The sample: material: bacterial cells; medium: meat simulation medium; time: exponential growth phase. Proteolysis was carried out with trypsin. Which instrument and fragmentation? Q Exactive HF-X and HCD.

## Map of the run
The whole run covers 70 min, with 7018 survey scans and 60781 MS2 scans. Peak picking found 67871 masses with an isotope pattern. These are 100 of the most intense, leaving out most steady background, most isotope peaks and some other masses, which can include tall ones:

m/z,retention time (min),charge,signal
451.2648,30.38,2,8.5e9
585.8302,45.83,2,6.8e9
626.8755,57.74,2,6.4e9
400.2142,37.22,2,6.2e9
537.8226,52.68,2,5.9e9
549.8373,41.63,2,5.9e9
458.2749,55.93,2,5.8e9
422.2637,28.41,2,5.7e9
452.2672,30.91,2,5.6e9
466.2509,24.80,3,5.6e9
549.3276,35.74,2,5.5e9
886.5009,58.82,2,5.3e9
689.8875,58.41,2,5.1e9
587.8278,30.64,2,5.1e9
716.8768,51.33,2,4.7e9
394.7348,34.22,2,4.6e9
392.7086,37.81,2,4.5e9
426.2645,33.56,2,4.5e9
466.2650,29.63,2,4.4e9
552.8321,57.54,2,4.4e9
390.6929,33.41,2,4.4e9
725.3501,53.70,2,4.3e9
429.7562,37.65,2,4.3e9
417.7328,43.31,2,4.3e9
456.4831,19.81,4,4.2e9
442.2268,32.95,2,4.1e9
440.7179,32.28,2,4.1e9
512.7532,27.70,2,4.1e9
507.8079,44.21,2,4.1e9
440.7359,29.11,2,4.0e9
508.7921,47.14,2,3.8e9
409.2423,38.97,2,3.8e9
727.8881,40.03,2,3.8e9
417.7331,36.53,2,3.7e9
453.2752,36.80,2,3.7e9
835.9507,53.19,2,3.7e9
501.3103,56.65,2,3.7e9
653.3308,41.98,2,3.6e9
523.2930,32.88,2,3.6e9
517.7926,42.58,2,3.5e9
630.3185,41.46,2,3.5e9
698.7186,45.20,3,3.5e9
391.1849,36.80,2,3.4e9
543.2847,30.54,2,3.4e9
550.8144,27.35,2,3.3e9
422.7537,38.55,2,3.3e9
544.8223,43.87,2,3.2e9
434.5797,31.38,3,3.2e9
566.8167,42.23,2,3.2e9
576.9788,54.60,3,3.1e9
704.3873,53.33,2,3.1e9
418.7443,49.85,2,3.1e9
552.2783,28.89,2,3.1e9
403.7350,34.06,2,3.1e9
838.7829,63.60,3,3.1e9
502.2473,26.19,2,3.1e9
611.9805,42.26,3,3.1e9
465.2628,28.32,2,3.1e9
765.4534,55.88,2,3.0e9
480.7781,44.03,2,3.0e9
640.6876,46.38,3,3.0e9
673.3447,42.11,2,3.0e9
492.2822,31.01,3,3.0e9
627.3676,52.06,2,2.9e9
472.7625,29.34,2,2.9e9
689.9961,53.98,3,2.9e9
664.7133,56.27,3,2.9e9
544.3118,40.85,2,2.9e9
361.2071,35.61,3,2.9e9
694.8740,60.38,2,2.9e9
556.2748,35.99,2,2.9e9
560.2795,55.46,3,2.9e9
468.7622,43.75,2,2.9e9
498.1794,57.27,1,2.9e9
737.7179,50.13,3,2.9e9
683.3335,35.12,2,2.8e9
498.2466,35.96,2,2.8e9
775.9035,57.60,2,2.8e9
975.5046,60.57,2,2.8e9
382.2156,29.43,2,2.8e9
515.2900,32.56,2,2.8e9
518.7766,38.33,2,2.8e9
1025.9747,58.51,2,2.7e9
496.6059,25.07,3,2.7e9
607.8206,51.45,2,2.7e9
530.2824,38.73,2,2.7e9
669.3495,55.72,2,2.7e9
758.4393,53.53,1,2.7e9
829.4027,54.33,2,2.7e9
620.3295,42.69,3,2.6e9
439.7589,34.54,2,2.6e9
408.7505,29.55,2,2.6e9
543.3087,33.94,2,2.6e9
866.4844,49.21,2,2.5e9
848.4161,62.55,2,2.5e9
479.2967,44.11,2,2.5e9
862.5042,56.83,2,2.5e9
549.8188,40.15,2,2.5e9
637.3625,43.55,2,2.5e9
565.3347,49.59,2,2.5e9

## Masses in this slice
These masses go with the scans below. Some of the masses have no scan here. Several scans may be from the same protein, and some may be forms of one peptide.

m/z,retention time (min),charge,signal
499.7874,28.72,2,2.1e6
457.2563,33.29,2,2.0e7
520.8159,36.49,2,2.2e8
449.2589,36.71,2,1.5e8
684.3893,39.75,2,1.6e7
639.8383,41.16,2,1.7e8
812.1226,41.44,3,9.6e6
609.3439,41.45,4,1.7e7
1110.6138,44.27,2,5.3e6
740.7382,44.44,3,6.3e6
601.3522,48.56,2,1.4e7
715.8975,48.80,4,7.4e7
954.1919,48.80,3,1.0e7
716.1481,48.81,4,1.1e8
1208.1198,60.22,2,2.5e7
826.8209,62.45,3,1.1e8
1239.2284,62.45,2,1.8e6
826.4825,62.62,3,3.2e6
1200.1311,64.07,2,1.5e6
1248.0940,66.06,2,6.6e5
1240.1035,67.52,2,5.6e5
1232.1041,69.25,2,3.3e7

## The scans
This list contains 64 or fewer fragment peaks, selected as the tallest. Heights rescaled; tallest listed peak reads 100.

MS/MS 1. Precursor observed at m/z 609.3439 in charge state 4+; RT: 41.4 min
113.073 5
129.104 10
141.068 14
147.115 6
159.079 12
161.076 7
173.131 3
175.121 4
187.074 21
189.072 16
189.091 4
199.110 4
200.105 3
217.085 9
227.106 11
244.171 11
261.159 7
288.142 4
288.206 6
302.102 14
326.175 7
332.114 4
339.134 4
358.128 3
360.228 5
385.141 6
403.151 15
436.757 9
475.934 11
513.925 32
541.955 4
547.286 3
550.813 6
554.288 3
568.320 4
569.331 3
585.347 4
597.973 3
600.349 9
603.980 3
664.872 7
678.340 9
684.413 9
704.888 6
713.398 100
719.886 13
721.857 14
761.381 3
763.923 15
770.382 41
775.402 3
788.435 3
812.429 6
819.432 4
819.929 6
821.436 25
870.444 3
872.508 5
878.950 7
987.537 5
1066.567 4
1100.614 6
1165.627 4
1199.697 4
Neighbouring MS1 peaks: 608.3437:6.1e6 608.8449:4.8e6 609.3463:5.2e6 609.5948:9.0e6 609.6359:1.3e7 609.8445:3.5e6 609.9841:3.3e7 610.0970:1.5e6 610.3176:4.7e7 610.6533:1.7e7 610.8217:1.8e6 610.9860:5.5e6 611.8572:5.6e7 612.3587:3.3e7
Best candidate: SKVVGNVIAQPEVDKEATPDIPK
Chance of being right: 90%
Alternatives: nothing close
Source protein: DNA-directed RNA polymerase subunit beta' (rpoC, A0AB35G0Q7)
Peak identities:
147.12 y1
244.17 y2
569.33 y5
719.89 y13^2
819.43 y15^2
585.35 b6
684.41 b7
129.10 y1-18
775.40 y14-17^2
199.11 b2-17
568.32 b6-17
819.93 y15^2 M+1

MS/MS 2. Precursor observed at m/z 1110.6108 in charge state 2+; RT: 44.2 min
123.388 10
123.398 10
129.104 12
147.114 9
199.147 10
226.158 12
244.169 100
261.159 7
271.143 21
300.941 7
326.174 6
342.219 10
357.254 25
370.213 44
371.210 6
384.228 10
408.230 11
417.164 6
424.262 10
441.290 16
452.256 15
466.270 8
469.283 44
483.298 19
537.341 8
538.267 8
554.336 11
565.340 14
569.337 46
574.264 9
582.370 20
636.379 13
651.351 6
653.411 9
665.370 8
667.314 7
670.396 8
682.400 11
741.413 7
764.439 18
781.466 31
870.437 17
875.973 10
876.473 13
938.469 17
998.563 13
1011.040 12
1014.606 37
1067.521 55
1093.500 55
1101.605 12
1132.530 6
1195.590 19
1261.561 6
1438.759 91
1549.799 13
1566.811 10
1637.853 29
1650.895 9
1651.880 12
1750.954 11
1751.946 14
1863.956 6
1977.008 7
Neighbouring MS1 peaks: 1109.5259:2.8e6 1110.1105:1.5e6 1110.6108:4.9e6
Best candidate: VVGNVIAQPEVDKEATPDIPK via the M+1 peak
Chance of being right: 99%
Alternatives: nothing close
Source protein: DNA-directed RNA polymerase subunit beta' (rpoC, A0AB35G0Q7)
Peak identities:
147.11 y1
244.17 y2
357.25 y3
569.34 y5
998.56 y9
1438.76 y13
1566.81 y14
1637.85 y15
1750.95 y16
875.97 y16^2
1011.04 y19^2
199.15 b2
370.21 b4
469.28 b5
582.37 b6
653.41 b7
781.47 b8
1650.90 b16
129.10 y1-18
226.16 y2-18
1549.80 y14-17
452.26 b5-17
565.34 b6-17
636.38 b7-17
764.44 b8-17
342.22 a4
441.29 a5
1101.61 parent-17^2
271.14 internal VGN
326.17 internal PEV
384.23 internal GNVI
876.47 y16^2 M+1
1751.95 y16 M+1

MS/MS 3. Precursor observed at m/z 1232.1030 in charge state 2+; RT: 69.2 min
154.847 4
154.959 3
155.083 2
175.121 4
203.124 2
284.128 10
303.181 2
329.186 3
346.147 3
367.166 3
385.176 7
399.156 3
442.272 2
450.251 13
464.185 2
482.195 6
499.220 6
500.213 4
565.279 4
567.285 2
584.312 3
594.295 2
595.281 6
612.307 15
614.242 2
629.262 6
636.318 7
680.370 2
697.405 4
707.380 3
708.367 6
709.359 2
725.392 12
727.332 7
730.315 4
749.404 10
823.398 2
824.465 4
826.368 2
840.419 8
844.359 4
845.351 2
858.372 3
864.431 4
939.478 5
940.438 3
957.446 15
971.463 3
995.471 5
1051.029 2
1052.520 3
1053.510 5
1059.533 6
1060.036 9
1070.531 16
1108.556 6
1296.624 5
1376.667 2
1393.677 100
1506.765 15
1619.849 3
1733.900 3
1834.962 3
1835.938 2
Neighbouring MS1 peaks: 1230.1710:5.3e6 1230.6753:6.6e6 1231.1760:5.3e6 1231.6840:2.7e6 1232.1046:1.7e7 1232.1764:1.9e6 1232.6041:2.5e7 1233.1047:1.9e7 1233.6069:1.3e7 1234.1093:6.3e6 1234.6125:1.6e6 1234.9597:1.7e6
Best candidate: VMDPGETNLLPGMLMDIADFQR
Chance of being right: 99%
Alternatives: nothing close
Source protein: DNA-directed RNA polymerase subunit beta' (rpoC, A0AB35G0Q7)
Peak identities:
175.12 y1
303.18 y2
450.25 y3
565.28 y4
636.32 y5
749.40 y6
864.43 y7
995.47 y8
1108.56 y9
1296.62 y11
1393.68 y12
1506.77 y13
1619.85 y14
1733.90 y15
1059.53 y19^2
346.15 b3
629.26 b6
730.32 b7
844.36 b8
957.45 b9
1070.53 b10
1051.03 y19-17^2
1052.52 b10-18
1053.51 b10-17
203.12 a2
155.08 internal PG
284.13 internal PGE
329.19 internal TNL
385.18 internal PGET
399.16 internal DPGE
442.27 internal TNLL
499.22 internal PGETN
612.31 internal PGETNL
1060.04 y19^2 M+1

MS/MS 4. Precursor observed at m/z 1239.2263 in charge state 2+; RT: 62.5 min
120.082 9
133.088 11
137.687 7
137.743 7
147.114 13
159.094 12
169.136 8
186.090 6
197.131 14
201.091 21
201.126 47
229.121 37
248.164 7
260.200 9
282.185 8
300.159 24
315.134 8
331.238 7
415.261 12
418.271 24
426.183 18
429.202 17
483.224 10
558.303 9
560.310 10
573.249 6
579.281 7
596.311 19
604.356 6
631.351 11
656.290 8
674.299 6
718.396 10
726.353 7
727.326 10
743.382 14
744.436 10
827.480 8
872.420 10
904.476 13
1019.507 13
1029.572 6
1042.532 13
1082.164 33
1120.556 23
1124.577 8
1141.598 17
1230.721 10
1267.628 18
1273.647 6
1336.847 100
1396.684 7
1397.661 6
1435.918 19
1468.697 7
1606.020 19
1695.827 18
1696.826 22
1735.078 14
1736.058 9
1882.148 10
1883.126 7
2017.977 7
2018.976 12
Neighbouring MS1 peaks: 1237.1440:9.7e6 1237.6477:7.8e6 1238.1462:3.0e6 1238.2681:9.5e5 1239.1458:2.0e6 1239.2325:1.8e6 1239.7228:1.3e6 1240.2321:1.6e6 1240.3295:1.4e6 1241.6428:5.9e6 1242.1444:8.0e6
Best candidate: ANEPALFEGLVPATARPVLLGITK
Chance of being right: 90%
Alternatives: nothing close
Source protein: DNA-directed RNA polymerase subunit beta' (rpoC, A0AB35G0Q7)
Peak identities:
147.11 y1
248.16 y2
418.27 y4
1336.85 y13
1435.92 y14
1606.02 y16
1735.08 y17
1882.15 y18
1082.16 y21^2
186.09 b2
315.13 b3
483.22 b5
596.31 b6
743.38 b7
872.42 b8
1042.53 b10
1141.60 b11
579.28 b6-17
726.35 b7-17
1124.58 b11-17
1230.72 parent-17^2
169.14 internal VP-28
197.13 internal VP
282.19 internal PAL
300.16 internal EGL
558.30 internal PALFE
120.08 immonium F

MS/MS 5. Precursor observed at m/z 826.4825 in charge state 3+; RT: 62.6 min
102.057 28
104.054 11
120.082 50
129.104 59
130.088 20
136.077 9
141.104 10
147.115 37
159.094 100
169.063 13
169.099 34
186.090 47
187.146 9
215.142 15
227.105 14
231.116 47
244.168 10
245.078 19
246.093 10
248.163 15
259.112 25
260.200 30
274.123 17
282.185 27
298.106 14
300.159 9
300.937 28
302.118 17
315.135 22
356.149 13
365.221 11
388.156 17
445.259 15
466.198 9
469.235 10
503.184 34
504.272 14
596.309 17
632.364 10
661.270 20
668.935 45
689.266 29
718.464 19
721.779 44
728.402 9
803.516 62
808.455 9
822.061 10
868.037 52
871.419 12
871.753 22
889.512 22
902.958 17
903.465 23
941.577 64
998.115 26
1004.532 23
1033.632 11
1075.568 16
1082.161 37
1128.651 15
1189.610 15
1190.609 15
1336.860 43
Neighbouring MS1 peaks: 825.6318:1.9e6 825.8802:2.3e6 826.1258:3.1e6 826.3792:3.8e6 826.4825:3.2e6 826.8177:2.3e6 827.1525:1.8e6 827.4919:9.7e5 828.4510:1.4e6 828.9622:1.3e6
The same neutral mass as scan 4, in a different charge state and at about the same time. The peaks in common include scan 4's b2, b3, b6, y1, y2, y13 and y21^2.
Best candidate: ANEPALFEGLVPATARPVLLGITK
Chance of being right: 90%
Alternatives: nothing close
Source protein: DNA-directed RNA polymerase subunit beta' (rpoC, A0AB35G0Q7)
Peak identities:
147.12 y1
248.16 y2
1336.86 y13
668.94 y13^2
718.46 y14^2
803.52 y16^2
868.04 y17^2
941.58 y18^2
998.12 y19^2
1033.63 y20^2
1082.16 y21^2
721.78 y21^3
186.09 b2
315.14 b3
596.31 b6
129.10 y1-18
130.09 y1-17
169.06 b2-17
298.11 b3-17
466.20 b5-17
282.19 internal PAL
300.16 internal EGL
102.06 immonium E
120.08 immonium F

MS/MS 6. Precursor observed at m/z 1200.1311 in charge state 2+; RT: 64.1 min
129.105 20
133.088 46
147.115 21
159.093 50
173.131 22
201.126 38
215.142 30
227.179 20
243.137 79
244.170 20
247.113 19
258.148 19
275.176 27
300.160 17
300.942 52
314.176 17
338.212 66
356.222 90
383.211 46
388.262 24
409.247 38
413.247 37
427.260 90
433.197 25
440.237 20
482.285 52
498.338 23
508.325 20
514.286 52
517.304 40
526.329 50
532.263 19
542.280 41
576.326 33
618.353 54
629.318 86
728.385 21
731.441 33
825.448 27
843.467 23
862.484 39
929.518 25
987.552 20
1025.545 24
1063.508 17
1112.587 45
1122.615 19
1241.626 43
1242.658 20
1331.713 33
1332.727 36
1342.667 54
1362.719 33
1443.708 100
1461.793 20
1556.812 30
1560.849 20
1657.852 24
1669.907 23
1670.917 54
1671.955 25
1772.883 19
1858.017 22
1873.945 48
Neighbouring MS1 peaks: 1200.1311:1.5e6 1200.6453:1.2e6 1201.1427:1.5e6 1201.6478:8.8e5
Best candidate: ELLAVTDTLTTESYMLTEIQK
Chance of being right: 99%
Alternatives: nothing close
Source protein: DNA-directed RNA polymerase subunit beta' (rpoC, A0AB35G0Q7)
Peak identities:
147.12 y1
275.18 y2
388.26 y3
517.30 y4
618.35 y5
731.44 y6
862.48 y7
1025.55 y8
1112.59 y9
1241.63 y10
1342.67 y11
1443.71 y12
1556.81 y13
1657.85 y14
1772.88 y15
1873.95 y16
243.14 b2
356.22 b3
427.26 b4
526.33 b5
843.47 b8
129.11 y1-18
258.15 y2-17
338.21 b3-18
409.25 b4-18
508.33 b5-18
825.45 b8-18
215.14 a2
498.34 a5
173.13 internal VT-28
201.13 internal VT
227.18 internal LL

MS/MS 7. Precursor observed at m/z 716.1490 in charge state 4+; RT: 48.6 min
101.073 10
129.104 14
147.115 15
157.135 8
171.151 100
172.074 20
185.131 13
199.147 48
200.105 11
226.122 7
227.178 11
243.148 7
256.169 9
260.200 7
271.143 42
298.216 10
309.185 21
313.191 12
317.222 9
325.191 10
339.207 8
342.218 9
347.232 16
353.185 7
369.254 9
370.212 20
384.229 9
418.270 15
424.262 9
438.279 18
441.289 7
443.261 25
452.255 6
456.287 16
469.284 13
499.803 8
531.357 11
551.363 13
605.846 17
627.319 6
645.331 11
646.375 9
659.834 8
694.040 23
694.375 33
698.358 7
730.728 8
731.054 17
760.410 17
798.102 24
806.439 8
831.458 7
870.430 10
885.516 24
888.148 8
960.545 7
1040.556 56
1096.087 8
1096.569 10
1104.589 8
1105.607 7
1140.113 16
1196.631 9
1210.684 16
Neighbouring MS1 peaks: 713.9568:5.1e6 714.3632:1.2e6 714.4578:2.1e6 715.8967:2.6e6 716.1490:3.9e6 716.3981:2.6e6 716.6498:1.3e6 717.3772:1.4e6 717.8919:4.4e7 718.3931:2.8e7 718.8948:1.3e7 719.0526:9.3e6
Best candidate: VVGNVIAQPEVDKEATPDIPKLDDVAK via the M+1 peak
Chance of being right: 90%
Alternatives: nothing close
Source protein: DNA-directed RNA polymerase subunit beta' (rpoC, A0AB35G0Q7)
Peak identities:
147.12 y1
317.22 y3
885.52 y8
443.26 y8^2
499.80 y9^2
1210.68 y11
605.85 y11^2
1040.56 y19^2
694.04 y19^3
1104.59 y20^2
1140.11 y21^2
760.41 y21^3
798.10 y22^3
888.15 y25^3
199.15 b2
256.17 b3
370.21 b4
469.28 b5
129.10 y1-18
353.19 b4-17
452.26 b5-17
171.15 a2
342.22 a4
441.29 a5
157.14 internal IA-28
172.07 internal GN
185.13 internal IA
200.11 internal AQ
226.12 internal QP
271.14 internal VGN
313.19 internal IAQ
384.23 internal GNVI
101.07 immonium Q
694.38 y19^3 M+1

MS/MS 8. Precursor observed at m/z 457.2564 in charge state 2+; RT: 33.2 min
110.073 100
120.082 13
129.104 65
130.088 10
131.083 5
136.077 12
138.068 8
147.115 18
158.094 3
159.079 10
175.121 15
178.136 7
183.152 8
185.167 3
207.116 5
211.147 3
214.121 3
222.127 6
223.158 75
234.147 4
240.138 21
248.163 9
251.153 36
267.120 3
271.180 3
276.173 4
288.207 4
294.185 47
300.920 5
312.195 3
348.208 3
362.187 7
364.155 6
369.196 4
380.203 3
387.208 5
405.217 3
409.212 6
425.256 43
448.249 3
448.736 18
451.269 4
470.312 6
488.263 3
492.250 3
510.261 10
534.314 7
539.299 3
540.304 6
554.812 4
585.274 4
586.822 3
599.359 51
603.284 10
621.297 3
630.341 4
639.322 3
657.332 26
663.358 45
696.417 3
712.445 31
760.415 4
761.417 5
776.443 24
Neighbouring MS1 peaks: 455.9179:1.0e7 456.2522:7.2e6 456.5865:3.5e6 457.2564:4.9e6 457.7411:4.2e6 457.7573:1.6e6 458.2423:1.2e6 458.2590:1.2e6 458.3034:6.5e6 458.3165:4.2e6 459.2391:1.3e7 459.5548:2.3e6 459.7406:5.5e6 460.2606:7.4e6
Best candidate: HIEVM[Oxidation]IR
Chance of being right: 99%
Alternatives: nothing close
Source protein: DNA-directed RNA polymerase subunit beta' (rpoC, A0AB35G0Q7)
Peak identities:
175.12 y1
288.21 y2
534.31 y4
663.36 y5
776.44 y6
251.15 b2
240.14 b4^2
158.09 y1-17
271.18 y2-17
470.31 y4-64
599.36 y5-64
712.45 y6-64
362.19 b3-18
223.16 a2
425.26 parent-64^2
448.25 parent-18^2
110.07 immonium H
Likely interfering peptide: EKFTDFK [z=2] - y1 147.12, y2 294.19, b3 405.22, y3 409.21, y4 510.26, b5 621.30, y5 657.33

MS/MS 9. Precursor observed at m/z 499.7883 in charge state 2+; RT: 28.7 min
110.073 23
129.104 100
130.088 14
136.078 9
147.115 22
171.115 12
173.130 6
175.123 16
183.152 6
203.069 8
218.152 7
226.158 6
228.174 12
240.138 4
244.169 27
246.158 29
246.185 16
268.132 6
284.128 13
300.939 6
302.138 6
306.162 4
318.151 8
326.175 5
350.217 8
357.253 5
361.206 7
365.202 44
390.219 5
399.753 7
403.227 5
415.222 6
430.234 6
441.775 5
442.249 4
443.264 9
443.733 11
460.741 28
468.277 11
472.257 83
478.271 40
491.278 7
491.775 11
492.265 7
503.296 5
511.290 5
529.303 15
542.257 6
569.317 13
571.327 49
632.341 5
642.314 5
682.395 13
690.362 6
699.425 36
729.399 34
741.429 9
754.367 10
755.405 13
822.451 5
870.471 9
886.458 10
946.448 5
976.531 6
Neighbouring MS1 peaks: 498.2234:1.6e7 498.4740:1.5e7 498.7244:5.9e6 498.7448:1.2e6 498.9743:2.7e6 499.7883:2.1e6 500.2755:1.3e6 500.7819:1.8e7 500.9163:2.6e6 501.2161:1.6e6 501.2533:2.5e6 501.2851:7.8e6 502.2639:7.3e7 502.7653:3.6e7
Best candidate: KEATPDIPK
Chance of being right: 90%
Alternatives: nothing close
Source protein: DNA-directed RNA polymerase subunit beta' (rpoC, A0AB35G0Q7)
Peak identities:
147.12 y1
244.17 y2
357.25 y3
741.43 y7
870.47 y8
430.23 b4
642.31 b6
755.41 b7
129.10 y1-18
130.09 y1-17
226.16 y2-18
240.14 b2-18
491.28 parent-17^2

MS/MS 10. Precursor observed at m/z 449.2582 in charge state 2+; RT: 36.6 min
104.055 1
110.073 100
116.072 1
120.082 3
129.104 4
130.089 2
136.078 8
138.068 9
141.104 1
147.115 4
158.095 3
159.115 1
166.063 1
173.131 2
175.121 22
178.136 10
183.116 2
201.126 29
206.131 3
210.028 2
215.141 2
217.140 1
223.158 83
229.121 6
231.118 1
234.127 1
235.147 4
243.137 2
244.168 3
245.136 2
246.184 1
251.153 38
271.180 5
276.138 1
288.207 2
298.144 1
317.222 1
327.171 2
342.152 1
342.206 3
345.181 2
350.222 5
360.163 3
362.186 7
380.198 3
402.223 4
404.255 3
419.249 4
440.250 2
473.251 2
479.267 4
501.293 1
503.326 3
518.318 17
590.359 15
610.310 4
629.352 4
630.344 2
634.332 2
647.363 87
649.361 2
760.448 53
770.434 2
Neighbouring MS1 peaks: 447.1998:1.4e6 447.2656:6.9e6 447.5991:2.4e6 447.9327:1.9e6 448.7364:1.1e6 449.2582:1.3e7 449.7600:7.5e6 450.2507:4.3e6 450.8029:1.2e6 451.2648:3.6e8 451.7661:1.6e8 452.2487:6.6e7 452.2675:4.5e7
Compared with scan 8, the neutral mass is about 16.00 Da lighter. Recurring here: that scan's b2, y1 and y2. Moved by the same mass: scan 8's y4 to 518.32, y5 to 647.36, y6 to 760.45.
Best candidate: HIEVMIR
Chance of being right: 99%
Alternatives: nothing close
Source protein: DNA-directed RNA polymerase subunit beta' (rpoC, A0AB35G0Q7)
Peak identities:
175.12 y1
288.21 y2
419.25 y3
518.32 y4
647.36 y5
760.45 y6
251.15 b2
380.20 b3
479.27 b4
610.31 b5
158.10 y1-17
271.18 y2-17
402.22 y3-17
501.29 y4-17
629.35 y5-18
362.19 b3-18
223.16 a2
440.25 parent-18^2
201.13 internal EV-28
215.14 internal IE-28
217.14 internal MI-28
229.12 internal EV
231.12 internal VM
243.14 internal IE
245.14 internal MI
342.15 internal EVM-18
342.21 internal IEV
360.16 internal EVM
473.25 internal IEVM
104.06 immonium M
110.07 immonium H

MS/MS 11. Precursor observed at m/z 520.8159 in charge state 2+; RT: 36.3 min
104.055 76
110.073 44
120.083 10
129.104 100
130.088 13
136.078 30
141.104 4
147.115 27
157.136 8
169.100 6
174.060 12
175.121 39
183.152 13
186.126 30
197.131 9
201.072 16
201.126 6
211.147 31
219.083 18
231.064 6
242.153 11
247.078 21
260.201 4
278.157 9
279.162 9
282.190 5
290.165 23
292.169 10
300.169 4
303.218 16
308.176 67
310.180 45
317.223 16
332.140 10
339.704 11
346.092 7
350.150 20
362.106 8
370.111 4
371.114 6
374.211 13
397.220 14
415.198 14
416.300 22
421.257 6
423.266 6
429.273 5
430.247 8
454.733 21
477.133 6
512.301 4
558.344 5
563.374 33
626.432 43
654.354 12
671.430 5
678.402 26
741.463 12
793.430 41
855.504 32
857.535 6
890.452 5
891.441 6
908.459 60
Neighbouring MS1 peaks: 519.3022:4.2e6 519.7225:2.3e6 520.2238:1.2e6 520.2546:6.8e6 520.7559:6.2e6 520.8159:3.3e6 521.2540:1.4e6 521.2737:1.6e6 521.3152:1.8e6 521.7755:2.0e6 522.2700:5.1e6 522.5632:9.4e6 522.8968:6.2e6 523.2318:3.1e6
Best candidate: GKNDPLVGLK
Chance of being right: 99%
Alternatives: nothing close
Source protein: DNA-directed RNA polymerase subunit beta' (rpoC, A0AB35G0Q7)
Peak identities:
147.12 y1
260.20 y2
317.22 y3
626.43 y6
741.46 y7
855.50 y8
186.13 b2
300.17 b3
415.20 b4
129.10 y1-18
130.09 y1-17
169.10 b2-17
512.30 parent-17^2
Likely interfering peptide: MDDDFIKR [z=2] - y1 175.12, b2 247.08, y2 303.22, b3 362.11, y3 416.30, b4 477.13, y4 563.37, y5 678.40, y6 793.43, y7 908.46

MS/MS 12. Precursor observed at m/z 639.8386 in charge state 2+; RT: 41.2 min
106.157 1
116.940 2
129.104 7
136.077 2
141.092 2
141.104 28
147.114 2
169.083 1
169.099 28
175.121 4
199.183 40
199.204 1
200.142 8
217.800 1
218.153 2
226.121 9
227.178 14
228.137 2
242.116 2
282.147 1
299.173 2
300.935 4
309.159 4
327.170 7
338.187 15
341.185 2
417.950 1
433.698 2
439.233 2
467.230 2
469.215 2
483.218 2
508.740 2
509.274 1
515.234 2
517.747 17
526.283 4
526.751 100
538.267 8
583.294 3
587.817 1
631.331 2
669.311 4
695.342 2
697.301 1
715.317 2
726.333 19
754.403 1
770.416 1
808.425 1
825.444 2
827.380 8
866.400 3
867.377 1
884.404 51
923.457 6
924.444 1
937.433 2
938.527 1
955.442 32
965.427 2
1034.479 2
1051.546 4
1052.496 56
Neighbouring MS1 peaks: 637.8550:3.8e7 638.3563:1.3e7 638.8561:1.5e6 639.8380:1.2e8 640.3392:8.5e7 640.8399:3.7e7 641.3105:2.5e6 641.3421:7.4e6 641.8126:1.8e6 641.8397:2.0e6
Best candidate: IIPAGTGMAEYR
Chance of being right: 99%
Alternatives: nothing close
Source protein: DNA-directed RNA polymerase subunit beta' (rpoC, A0AB35G0Q7)
Peak identities:
175.12 y1
338.19 y2
467.23 y3
538.27 y4
669.31 y5
726.33 y6
827.38 y7
884.40 y8
955.44 y9
1052.50 y10
526.75 y10^2
583.29 y11^2
227.18 b2
866.40 y8-18
867.38 y8-17
433.70 y8-18^2
937.43 y9-18
469.22 y9-18^2
1034.48 y10-18
517.75 y10-18^2
199.18 a2
141.10 internal PA-28
169.10 internal PA
226.12 internal PAG
327.17 internal PAGT
515.23 internal PAGTGM
136.08 immonium Y

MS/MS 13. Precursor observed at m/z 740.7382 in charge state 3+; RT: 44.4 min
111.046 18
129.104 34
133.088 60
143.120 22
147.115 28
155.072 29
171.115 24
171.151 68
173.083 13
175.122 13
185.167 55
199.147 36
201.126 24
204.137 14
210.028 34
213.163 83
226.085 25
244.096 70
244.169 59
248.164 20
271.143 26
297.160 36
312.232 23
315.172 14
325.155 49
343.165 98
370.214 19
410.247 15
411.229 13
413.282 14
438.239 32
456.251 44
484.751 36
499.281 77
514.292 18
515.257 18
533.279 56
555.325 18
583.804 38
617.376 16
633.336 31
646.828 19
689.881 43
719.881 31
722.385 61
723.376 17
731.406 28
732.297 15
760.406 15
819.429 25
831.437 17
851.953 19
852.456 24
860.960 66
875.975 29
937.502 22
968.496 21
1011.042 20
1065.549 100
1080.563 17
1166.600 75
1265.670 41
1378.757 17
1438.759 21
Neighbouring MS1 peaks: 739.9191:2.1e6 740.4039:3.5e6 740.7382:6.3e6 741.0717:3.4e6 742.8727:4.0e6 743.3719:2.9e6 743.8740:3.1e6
Best candidate: VVGNVIAQPEVDKEATPDIPK via the M+1 peak
Chance of being right: 70%
Alternatives: VVGN[Deamidated]VIAQPEVDKEATPDIPK (confidence 15%)
Source protein: DNA-directed RNA polymerase subunit beta' (rpoC, A0AB35G0Q7)
Peak identities (top candidate):
147.12 y1
244.17 y2
1438.76 y13
719.88 y13^2
819.43 y15^2
875.98 y16^2
1011.04 y19^2
199.15 b2
370.21 b4
129.10 y1-18
852.46 y8-18
171.15 a2

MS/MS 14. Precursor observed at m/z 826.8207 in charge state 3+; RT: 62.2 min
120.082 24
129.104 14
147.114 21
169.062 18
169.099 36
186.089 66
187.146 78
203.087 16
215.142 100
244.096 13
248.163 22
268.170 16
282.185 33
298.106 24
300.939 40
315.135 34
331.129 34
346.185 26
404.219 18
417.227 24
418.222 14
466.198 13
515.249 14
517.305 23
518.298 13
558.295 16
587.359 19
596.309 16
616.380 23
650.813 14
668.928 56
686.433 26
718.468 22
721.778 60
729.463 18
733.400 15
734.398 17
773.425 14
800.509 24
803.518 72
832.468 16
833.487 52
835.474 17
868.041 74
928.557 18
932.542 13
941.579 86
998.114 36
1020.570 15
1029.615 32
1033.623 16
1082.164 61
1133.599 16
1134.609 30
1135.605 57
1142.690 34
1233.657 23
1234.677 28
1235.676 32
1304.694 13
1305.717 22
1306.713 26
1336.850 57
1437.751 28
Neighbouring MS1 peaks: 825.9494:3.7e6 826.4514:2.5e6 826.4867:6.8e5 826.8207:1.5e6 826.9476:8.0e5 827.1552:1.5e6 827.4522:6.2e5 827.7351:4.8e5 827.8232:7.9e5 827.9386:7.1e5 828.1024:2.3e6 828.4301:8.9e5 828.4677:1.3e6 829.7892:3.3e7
Best candidate: ANEPALFEGLVPATARPVLLGITK via the M+1 peak
Chance of being right: 90%
Alternatives: nothing close
Source protein: DNA-directed RNA polymerase subunit beta' (rpoC, A0AB35G0Q7)
Peak identities:
147.11 y1
248.16 y2
1336.85 y13
668.93 y13^2
718.47 y14^2
803.52 y16^2
868.04 y17^2
941.58 y18^2
998.11 y19^2
1082.16 y21^2
721.78 y21^3
186.09 b2
315.14 b3
596.31 b6
129.10 y1-18
169.06 b2-17
298.11 b3-17
466.20 b5-17
268.17 internal VPA
282.19 internal PAL
120.08 immonium F

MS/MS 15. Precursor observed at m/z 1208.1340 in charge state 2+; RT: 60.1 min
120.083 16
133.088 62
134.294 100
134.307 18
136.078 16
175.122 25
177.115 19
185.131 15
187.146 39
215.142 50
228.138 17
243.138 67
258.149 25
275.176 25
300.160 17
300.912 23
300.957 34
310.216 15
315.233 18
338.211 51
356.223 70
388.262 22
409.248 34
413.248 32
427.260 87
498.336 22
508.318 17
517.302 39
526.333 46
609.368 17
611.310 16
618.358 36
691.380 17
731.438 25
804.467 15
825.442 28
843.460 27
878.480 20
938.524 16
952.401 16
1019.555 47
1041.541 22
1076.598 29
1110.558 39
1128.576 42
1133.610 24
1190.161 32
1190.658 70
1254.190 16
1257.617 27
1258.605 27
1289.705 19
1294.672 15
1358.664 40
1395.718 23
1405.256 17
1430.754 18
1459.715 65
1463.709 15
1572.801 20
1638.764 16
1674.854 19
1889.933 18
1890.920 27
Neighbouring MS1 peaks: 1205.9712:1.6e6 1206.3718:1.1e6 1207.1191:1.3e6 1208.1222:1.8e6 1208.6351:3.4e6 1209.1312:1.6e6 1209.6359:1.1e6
Compared with scan 6, this peptide measures about 16.01 Da heavier. Recurring here: scan 6's b4, b5, b8, y2, y3, y4, y5 and y6. Shifted by that mass: scan 6's y7 to 878.48, y8 to 1041.54, y9 to 1128.58, y10 to 1257.62, y11 to 1358.66.
Best candidate: ELLAVTDTLTTESYM[Oxidation]LTEIQK
Chance of being right: 99%
Alternatives: nothing close
Source protein: DNA-directed RNA polymerase subunit beta' (rpoC, A0AB35G0Q7)
Peak identities:
275.18 y2
388.26 y3
517.30 y4
618.36 y5
731.44 y6
878.48 y7
1041.54 y8
1128.58 y9
1257.62 y10
1358.66 y11
1459.72 y12
1572.80 y13
1889.93 y16
243.14 b2
356.22 b3
427.26 b4
526.33 b5
843.46 b8
258.15 y2-17
1110.56 y9-18
1294.67 y11-64
1395.72 y12-64
338.21 b3-18
409.25 b4-18
508.32 b5-18
609.37 b6-18
825.44 b8-18
938.52 b9-18
215.14 a2
498.34 a5
185.13 internal LA
136.08 immonium Y

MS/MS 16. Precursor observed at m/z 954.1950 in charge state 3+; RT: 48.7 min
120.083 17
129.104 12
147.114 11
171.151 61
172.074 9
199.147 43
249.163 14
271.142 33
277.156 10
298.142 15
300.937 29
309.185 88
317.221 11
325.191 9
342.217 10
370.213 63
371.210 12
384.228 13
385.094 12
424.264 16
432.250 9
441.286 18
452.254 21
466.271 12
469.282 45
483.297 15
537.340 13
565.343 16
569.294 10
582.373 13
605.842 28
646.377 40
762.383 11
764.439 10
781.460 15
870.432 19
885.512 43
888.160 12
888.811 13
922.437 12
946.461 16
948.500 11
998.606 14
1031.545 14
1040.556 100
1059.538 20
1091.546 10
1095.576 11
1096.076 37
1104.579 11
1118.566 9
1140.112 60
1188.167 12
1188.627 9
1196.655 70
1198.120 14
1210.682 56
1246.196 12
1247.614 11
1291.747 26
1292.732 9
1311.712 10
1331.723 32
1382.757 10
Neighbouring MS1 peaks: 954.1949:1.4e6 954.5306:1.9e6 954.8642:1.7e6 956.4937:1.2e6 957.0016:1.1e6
Best candidate: VVGNVIAQPEVDKEATPDIPKLDDVAK
Chance of being right: 99%
Alternatives: nothing close
Source protein: DNA-directed RNA polymerase subunit beta' (rpoC, A0AB35G0Q7)
Peak identities:
147.11 y1
317.22 y3
432.25 y4
885.51 y8
998.61 y9
1210.68 y11
605.84 y11^2
1311.71 y12
1382.76 y13
1040.56 y19^2
1104.58 y20^2
1140.11 y21^2
1196.66 y22^2
1246.20 y23^2
1331.72 y25^2
199.15 b2
370.21 b4
469.28 b5
582.37 b6
781.46 b8
129.10 y1-18
1031.55 y19-18^2
1095.58 y20-18^2
1096.08 y20-17^2
452.25 b5-17
565.34 b6-17
764.44 b8-17
171.15 a2
342.22 a4
441.29 a5
948.50 parent-17^3
172.07 internal GN
271.14 internal VGN
384.23 internal GNVI

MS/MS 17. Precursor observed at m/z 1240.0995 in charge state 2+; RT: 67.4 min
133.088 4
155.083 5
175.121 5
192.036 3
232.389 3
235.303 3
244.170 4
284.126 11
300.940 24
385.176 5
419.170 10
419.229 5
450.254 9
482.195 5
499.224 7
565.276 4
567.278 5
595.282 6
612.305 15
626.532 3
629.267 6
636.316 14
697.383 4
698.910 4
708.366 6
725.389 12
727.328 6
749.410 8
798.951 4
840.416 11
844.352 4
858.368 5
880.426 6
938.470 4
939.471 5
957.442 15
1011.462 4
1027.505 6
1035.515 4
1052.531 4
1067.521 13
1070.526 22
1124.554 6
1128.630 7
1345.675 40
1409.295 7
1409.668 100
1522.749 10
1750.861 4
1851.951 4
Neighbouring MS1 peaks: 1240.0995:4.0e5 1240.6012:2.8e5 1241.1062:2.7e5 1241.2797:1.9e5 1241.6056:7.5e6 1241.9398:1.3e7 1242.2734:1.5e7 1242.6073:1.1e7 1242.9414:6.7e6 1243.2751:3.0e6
Compared with scan 3, this peptide measures about 15.99 Da heavier. Recurring here: that scan's b8, b9, b10, y1, y3, y4, y5 and y6. Shifted by that mass, divided by the ion's charge: scan 3's y8 to 1011.46, y9 to 1124.55, y12 to 1409.67, y13 to 1522.75, y19^2 to 1067.52.
Best candidate: VMDPGETNLLPGMLM[Oxidation]DIADFQR
Chance of being right: 99%
Alternatives: nothing close
Source protein: DNA-directed RNA polymerase subunit beta' (rpoC, A0AB35G0Q7)
Peak identities:
175.12 y1
450.25 y3
565.28 y4
636.32 y5
749.41 y6
1011.46 y8
1124.55 y9
1409.67 y12
1522.75 y13
1067.52 y19^2
629.27 b6
844.35 b8
957.44 b9
1070.53 b10
1345.68 y12-64
1052.53 b10-18
155.08 internal PG
284.13 internal PGE
385.18 internal PGET
612.31 internal PGETNL

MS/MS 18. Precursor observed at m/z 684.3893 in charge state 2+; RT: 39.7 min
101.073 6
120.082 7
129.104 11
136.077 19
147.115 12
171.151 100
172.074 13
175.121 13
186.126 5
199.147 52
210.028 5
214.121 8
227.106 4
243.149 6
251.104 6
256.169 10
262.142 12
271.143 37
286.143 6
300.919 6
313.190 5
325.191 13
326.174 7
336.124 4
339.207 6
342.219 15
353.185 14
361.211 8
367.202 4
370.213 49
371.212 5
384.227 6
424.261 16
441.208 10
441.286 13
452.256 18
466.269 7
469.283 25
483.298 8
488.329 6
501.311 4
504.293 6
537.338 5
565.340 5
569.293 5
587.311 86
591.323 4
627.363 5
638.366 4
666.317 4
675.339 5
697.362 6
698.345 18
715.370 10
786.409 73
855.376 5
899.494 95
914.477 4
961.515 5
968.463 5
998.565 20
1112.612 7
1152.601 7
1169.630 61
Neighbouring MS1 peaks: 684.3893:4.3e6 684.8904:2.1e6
Relative to scan 16, this peptide measures about 1492.80 Da lighter. The peaks in common include scan 16's b2, b4, b5 and y1.
Best candidate: VVGNVIAQPEVDK
Chance of being right: 99%
Alternatives: nothing close
Source protein: DNA-directed RNA polymerase subunit beta' (rpoC, A0AB35G0Q7)
Peak identities:
147.12 y1
262.14 y2
361.21 y3
587.31 y5
715.37 y6
786.41 y7
899.49 y8
998.57 y9
1112.61 y10
1169.63 y11
199.15 b2
256.17 b3
370.21 b4
469.28 b5
129.10 y1-18
697.36 y6-18
698.35 y6-17
1152.60 y11-17
353.19 b4-17
452.26 b5-17
565.34 b6-17
171.15 a2
342.22 a4
441.29 a5
172.07 internal GN
186.13 internal NV-28
214.12 internal NV
227.11 internal PE
271.14 internal VGN
313.19 internal IAQ
326.17 internal PEV
384.23 internal GNVI
101.07 immonium Q

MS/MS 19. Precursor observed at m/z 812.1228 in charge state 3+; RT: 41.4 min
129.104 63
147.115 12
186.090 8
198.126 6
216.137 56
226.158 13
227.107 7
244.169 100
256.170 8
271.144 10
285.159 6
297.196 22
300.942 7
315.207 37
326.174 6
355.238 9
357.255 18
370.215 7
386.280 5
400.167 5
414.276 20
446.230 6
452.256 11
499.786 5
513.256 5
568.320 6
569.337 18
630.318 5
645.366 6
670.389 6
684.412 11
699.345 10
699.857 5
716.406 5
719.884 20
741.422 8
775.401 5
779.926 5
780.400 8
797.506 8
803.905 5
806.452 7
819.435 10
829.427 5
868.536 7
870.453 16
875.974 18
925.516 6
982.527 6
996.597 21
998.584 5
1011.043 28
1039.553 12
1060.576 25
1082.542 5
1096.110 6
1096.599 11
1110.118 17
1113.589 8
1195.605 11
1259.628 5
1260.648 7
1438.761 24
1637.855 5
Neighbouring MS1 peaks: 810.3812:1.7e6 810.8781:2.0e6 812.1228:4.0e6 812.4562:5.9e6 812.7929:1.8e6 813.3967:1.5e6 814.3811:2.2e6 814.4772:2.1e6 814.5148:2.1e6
Same neutral mass as scan 1, in a different charge state and at about the same time. Shared peaks include scan 1's b7, y1, y2, y5, y13^2 and y15^2.
Best candidate: SKVVGNVIAQPEVDKEATPDIPK
Chance of being right: 99%
Alternatives: nothing close
Source protein: DNA-directed RNA polymerase subunit beta' (rpoC, A0AB35G0Q7)
Peak identities:
147.12 y1
244.17 y2
357.26 y3
569.34 y5
670.39 y6
741.42 y7
499.79 y9^2
1113.59 y10
1438.76 y13
719.88 y13^2
1637.86 y15
819.44 y15^2
875.97 y16^2
925.52 y17^2
982.53 y18^2
1011.04 y19^2
1060.58 y20^2
1110.12 y21^2
216.14 b2
315.21 b3
414.28 b4
684.41 b7
868.54 b9
996.60 b10
1039.55 b20^2
129.10 y1-18
226.16 y2-18
775.40 y14-17^2
198.13 b2-18
297.20 b3-18
568.32 b6-17
386.28 a4
806.45 parent-17^3
227.11 internal PE
256.17 internal VVG
271.14 internal VGN
326.17 internal PEV
370.22 internal VVGN

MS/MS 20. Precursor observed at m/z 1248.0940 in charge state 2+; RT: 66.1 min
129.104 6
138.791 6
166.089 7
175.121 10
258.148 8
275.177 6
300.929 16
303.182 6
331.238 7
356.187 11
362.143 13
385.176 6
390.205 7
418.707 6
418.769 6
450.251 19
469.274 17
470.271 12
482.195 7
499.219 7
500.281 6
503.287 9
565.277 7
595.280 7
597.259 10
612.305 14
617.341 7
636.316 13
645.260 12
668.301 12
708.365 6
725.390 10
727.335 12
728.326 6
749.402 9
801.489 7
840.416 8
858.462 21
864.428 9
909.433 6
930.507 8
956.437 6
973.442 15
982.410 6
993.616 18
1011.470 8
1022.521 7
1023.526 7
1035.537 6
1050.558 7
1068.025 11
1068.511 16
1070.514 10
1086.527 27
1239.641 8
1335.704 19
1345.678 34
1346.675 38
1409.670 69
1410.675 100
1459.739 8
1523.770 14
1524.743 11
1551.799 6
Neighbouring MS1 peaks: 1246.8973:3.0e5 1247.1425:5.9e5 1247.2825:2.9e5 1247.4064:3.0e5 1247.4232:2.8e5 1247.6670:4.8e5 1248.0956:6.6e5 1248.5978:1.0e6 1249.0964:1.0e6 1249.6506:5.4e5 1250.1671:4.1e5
Compared with scan 17, the neutral mass is about 15.99 Da heavier. Shared peaks include that scan's y1, y3, y4, y5, y6, y8 and y12. Shifted by that mass: scan 17's b6 to 645.26, b9 to 973.44, b10 to 1086.53.
Best candidate: VM[Oxidation]DPGETNLLPGMLM[Oxidation]DIADFQR
Chance of being right: 85%
Alternatives: nothing close
Source protein: DNA-directed RNA polymerase subunit beta' (rpoC, A0AB35G0Q7)
Peak identities:
175.12 y1
303.18 y2
450.25 y3
565.28 y4
636.32 y5
749.40 y6
864.43 y7
1011.47 y8
1409.67 y12
362.14 b3
645.26 b6
973.44 b9
1086.53 b10
1345.68 y12-64
1022.52 b10-64
1068.51 b10-18
385.18 internal PGET
499.22 internal PGETN
612.31 internal PGETNL
1023.53 b10-64 M+1
1346.68 y12-64 M+1
1410.68 y12 M+1

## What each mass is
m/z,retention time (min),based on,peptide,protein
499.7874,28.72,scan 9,KEATPDIPK,rpoC
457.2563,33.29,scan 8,HIEVM[Oxidation]IR,rpoC
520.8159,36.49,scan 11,GKNDPLVGLK,rpoC
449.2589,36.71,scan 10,HIEVMIR,rpoC
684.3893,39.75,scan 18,VVGNVIAQPEVDK,rpoC
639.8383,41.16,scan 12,IIPAGTGMAEYR,rpoC
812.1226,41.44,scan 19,SKVVGNVIAQPEVDKEATPDIPK,rpoC
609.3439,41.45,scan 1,SKVVGNVIAQPEVDKEATPDIPK,rpoC
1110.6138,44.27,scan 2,VVGNVIAQPEVDKEATPDIPK via the M+1 peak,rpoC
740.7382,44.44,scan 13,VVGNVIAQPEVDKEATPDIPK via the M+1 peak (uncertain),rpoC
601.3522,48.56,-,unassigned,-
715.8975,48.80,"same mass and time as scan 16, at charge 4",VVGNVIAQPEVDKEATPDIPKLDDVAK,rpoC
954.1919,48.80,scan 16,VVGNVIAQPEVDKEATPDIPKLDDVAK,rpoC
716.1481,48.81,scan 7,VVGNVIAQPEVDKEATPDIPKLDDVAK via the M+1 peak,rpoC
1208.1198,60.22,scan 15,ELLAVTDTLTTESYM[Oxidation]LTEIQK,rpoC
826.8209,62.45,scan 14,ANEPALFEGLVPATARPVLLGITK via the M+1 peak,rpoC
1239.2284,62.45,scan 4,ANEPALFEGLVPATARPVLLGITK,rpoC
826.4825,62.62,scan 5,ANEPALFEGLVPATARPVLLGITK,rpoC
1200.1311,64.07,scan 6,ELLAVTDTLTTESYMLTEIQK,rpoC
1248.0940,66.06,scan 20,VM[Oxidation]DPGETNLLPGMLM[Oxidation]DIADFQR,rpoC
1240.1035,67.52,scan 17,VMDPGETNLLPGMLM[Oxidation]DIADFQR,rpoC
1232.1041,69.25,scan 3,VMDPGETNLLPGMLMDIADFQR,rpoC

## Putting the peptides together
- Scans 1, 2, 3, 4, 5, 6, 7, 8, 9, 10, 11, 12, 13, 14, 15, 16, 17, 18, 19 and 20: 11 peptides of DNA-directed RNA polymerase subunit beta' (rpoC, A0AB35G0Q7). These scans cover residues 1036-1056, 1069-1075, 1083-1128, 1156-1165, 1173-1184 and 1188-1216 of its 1220 residues.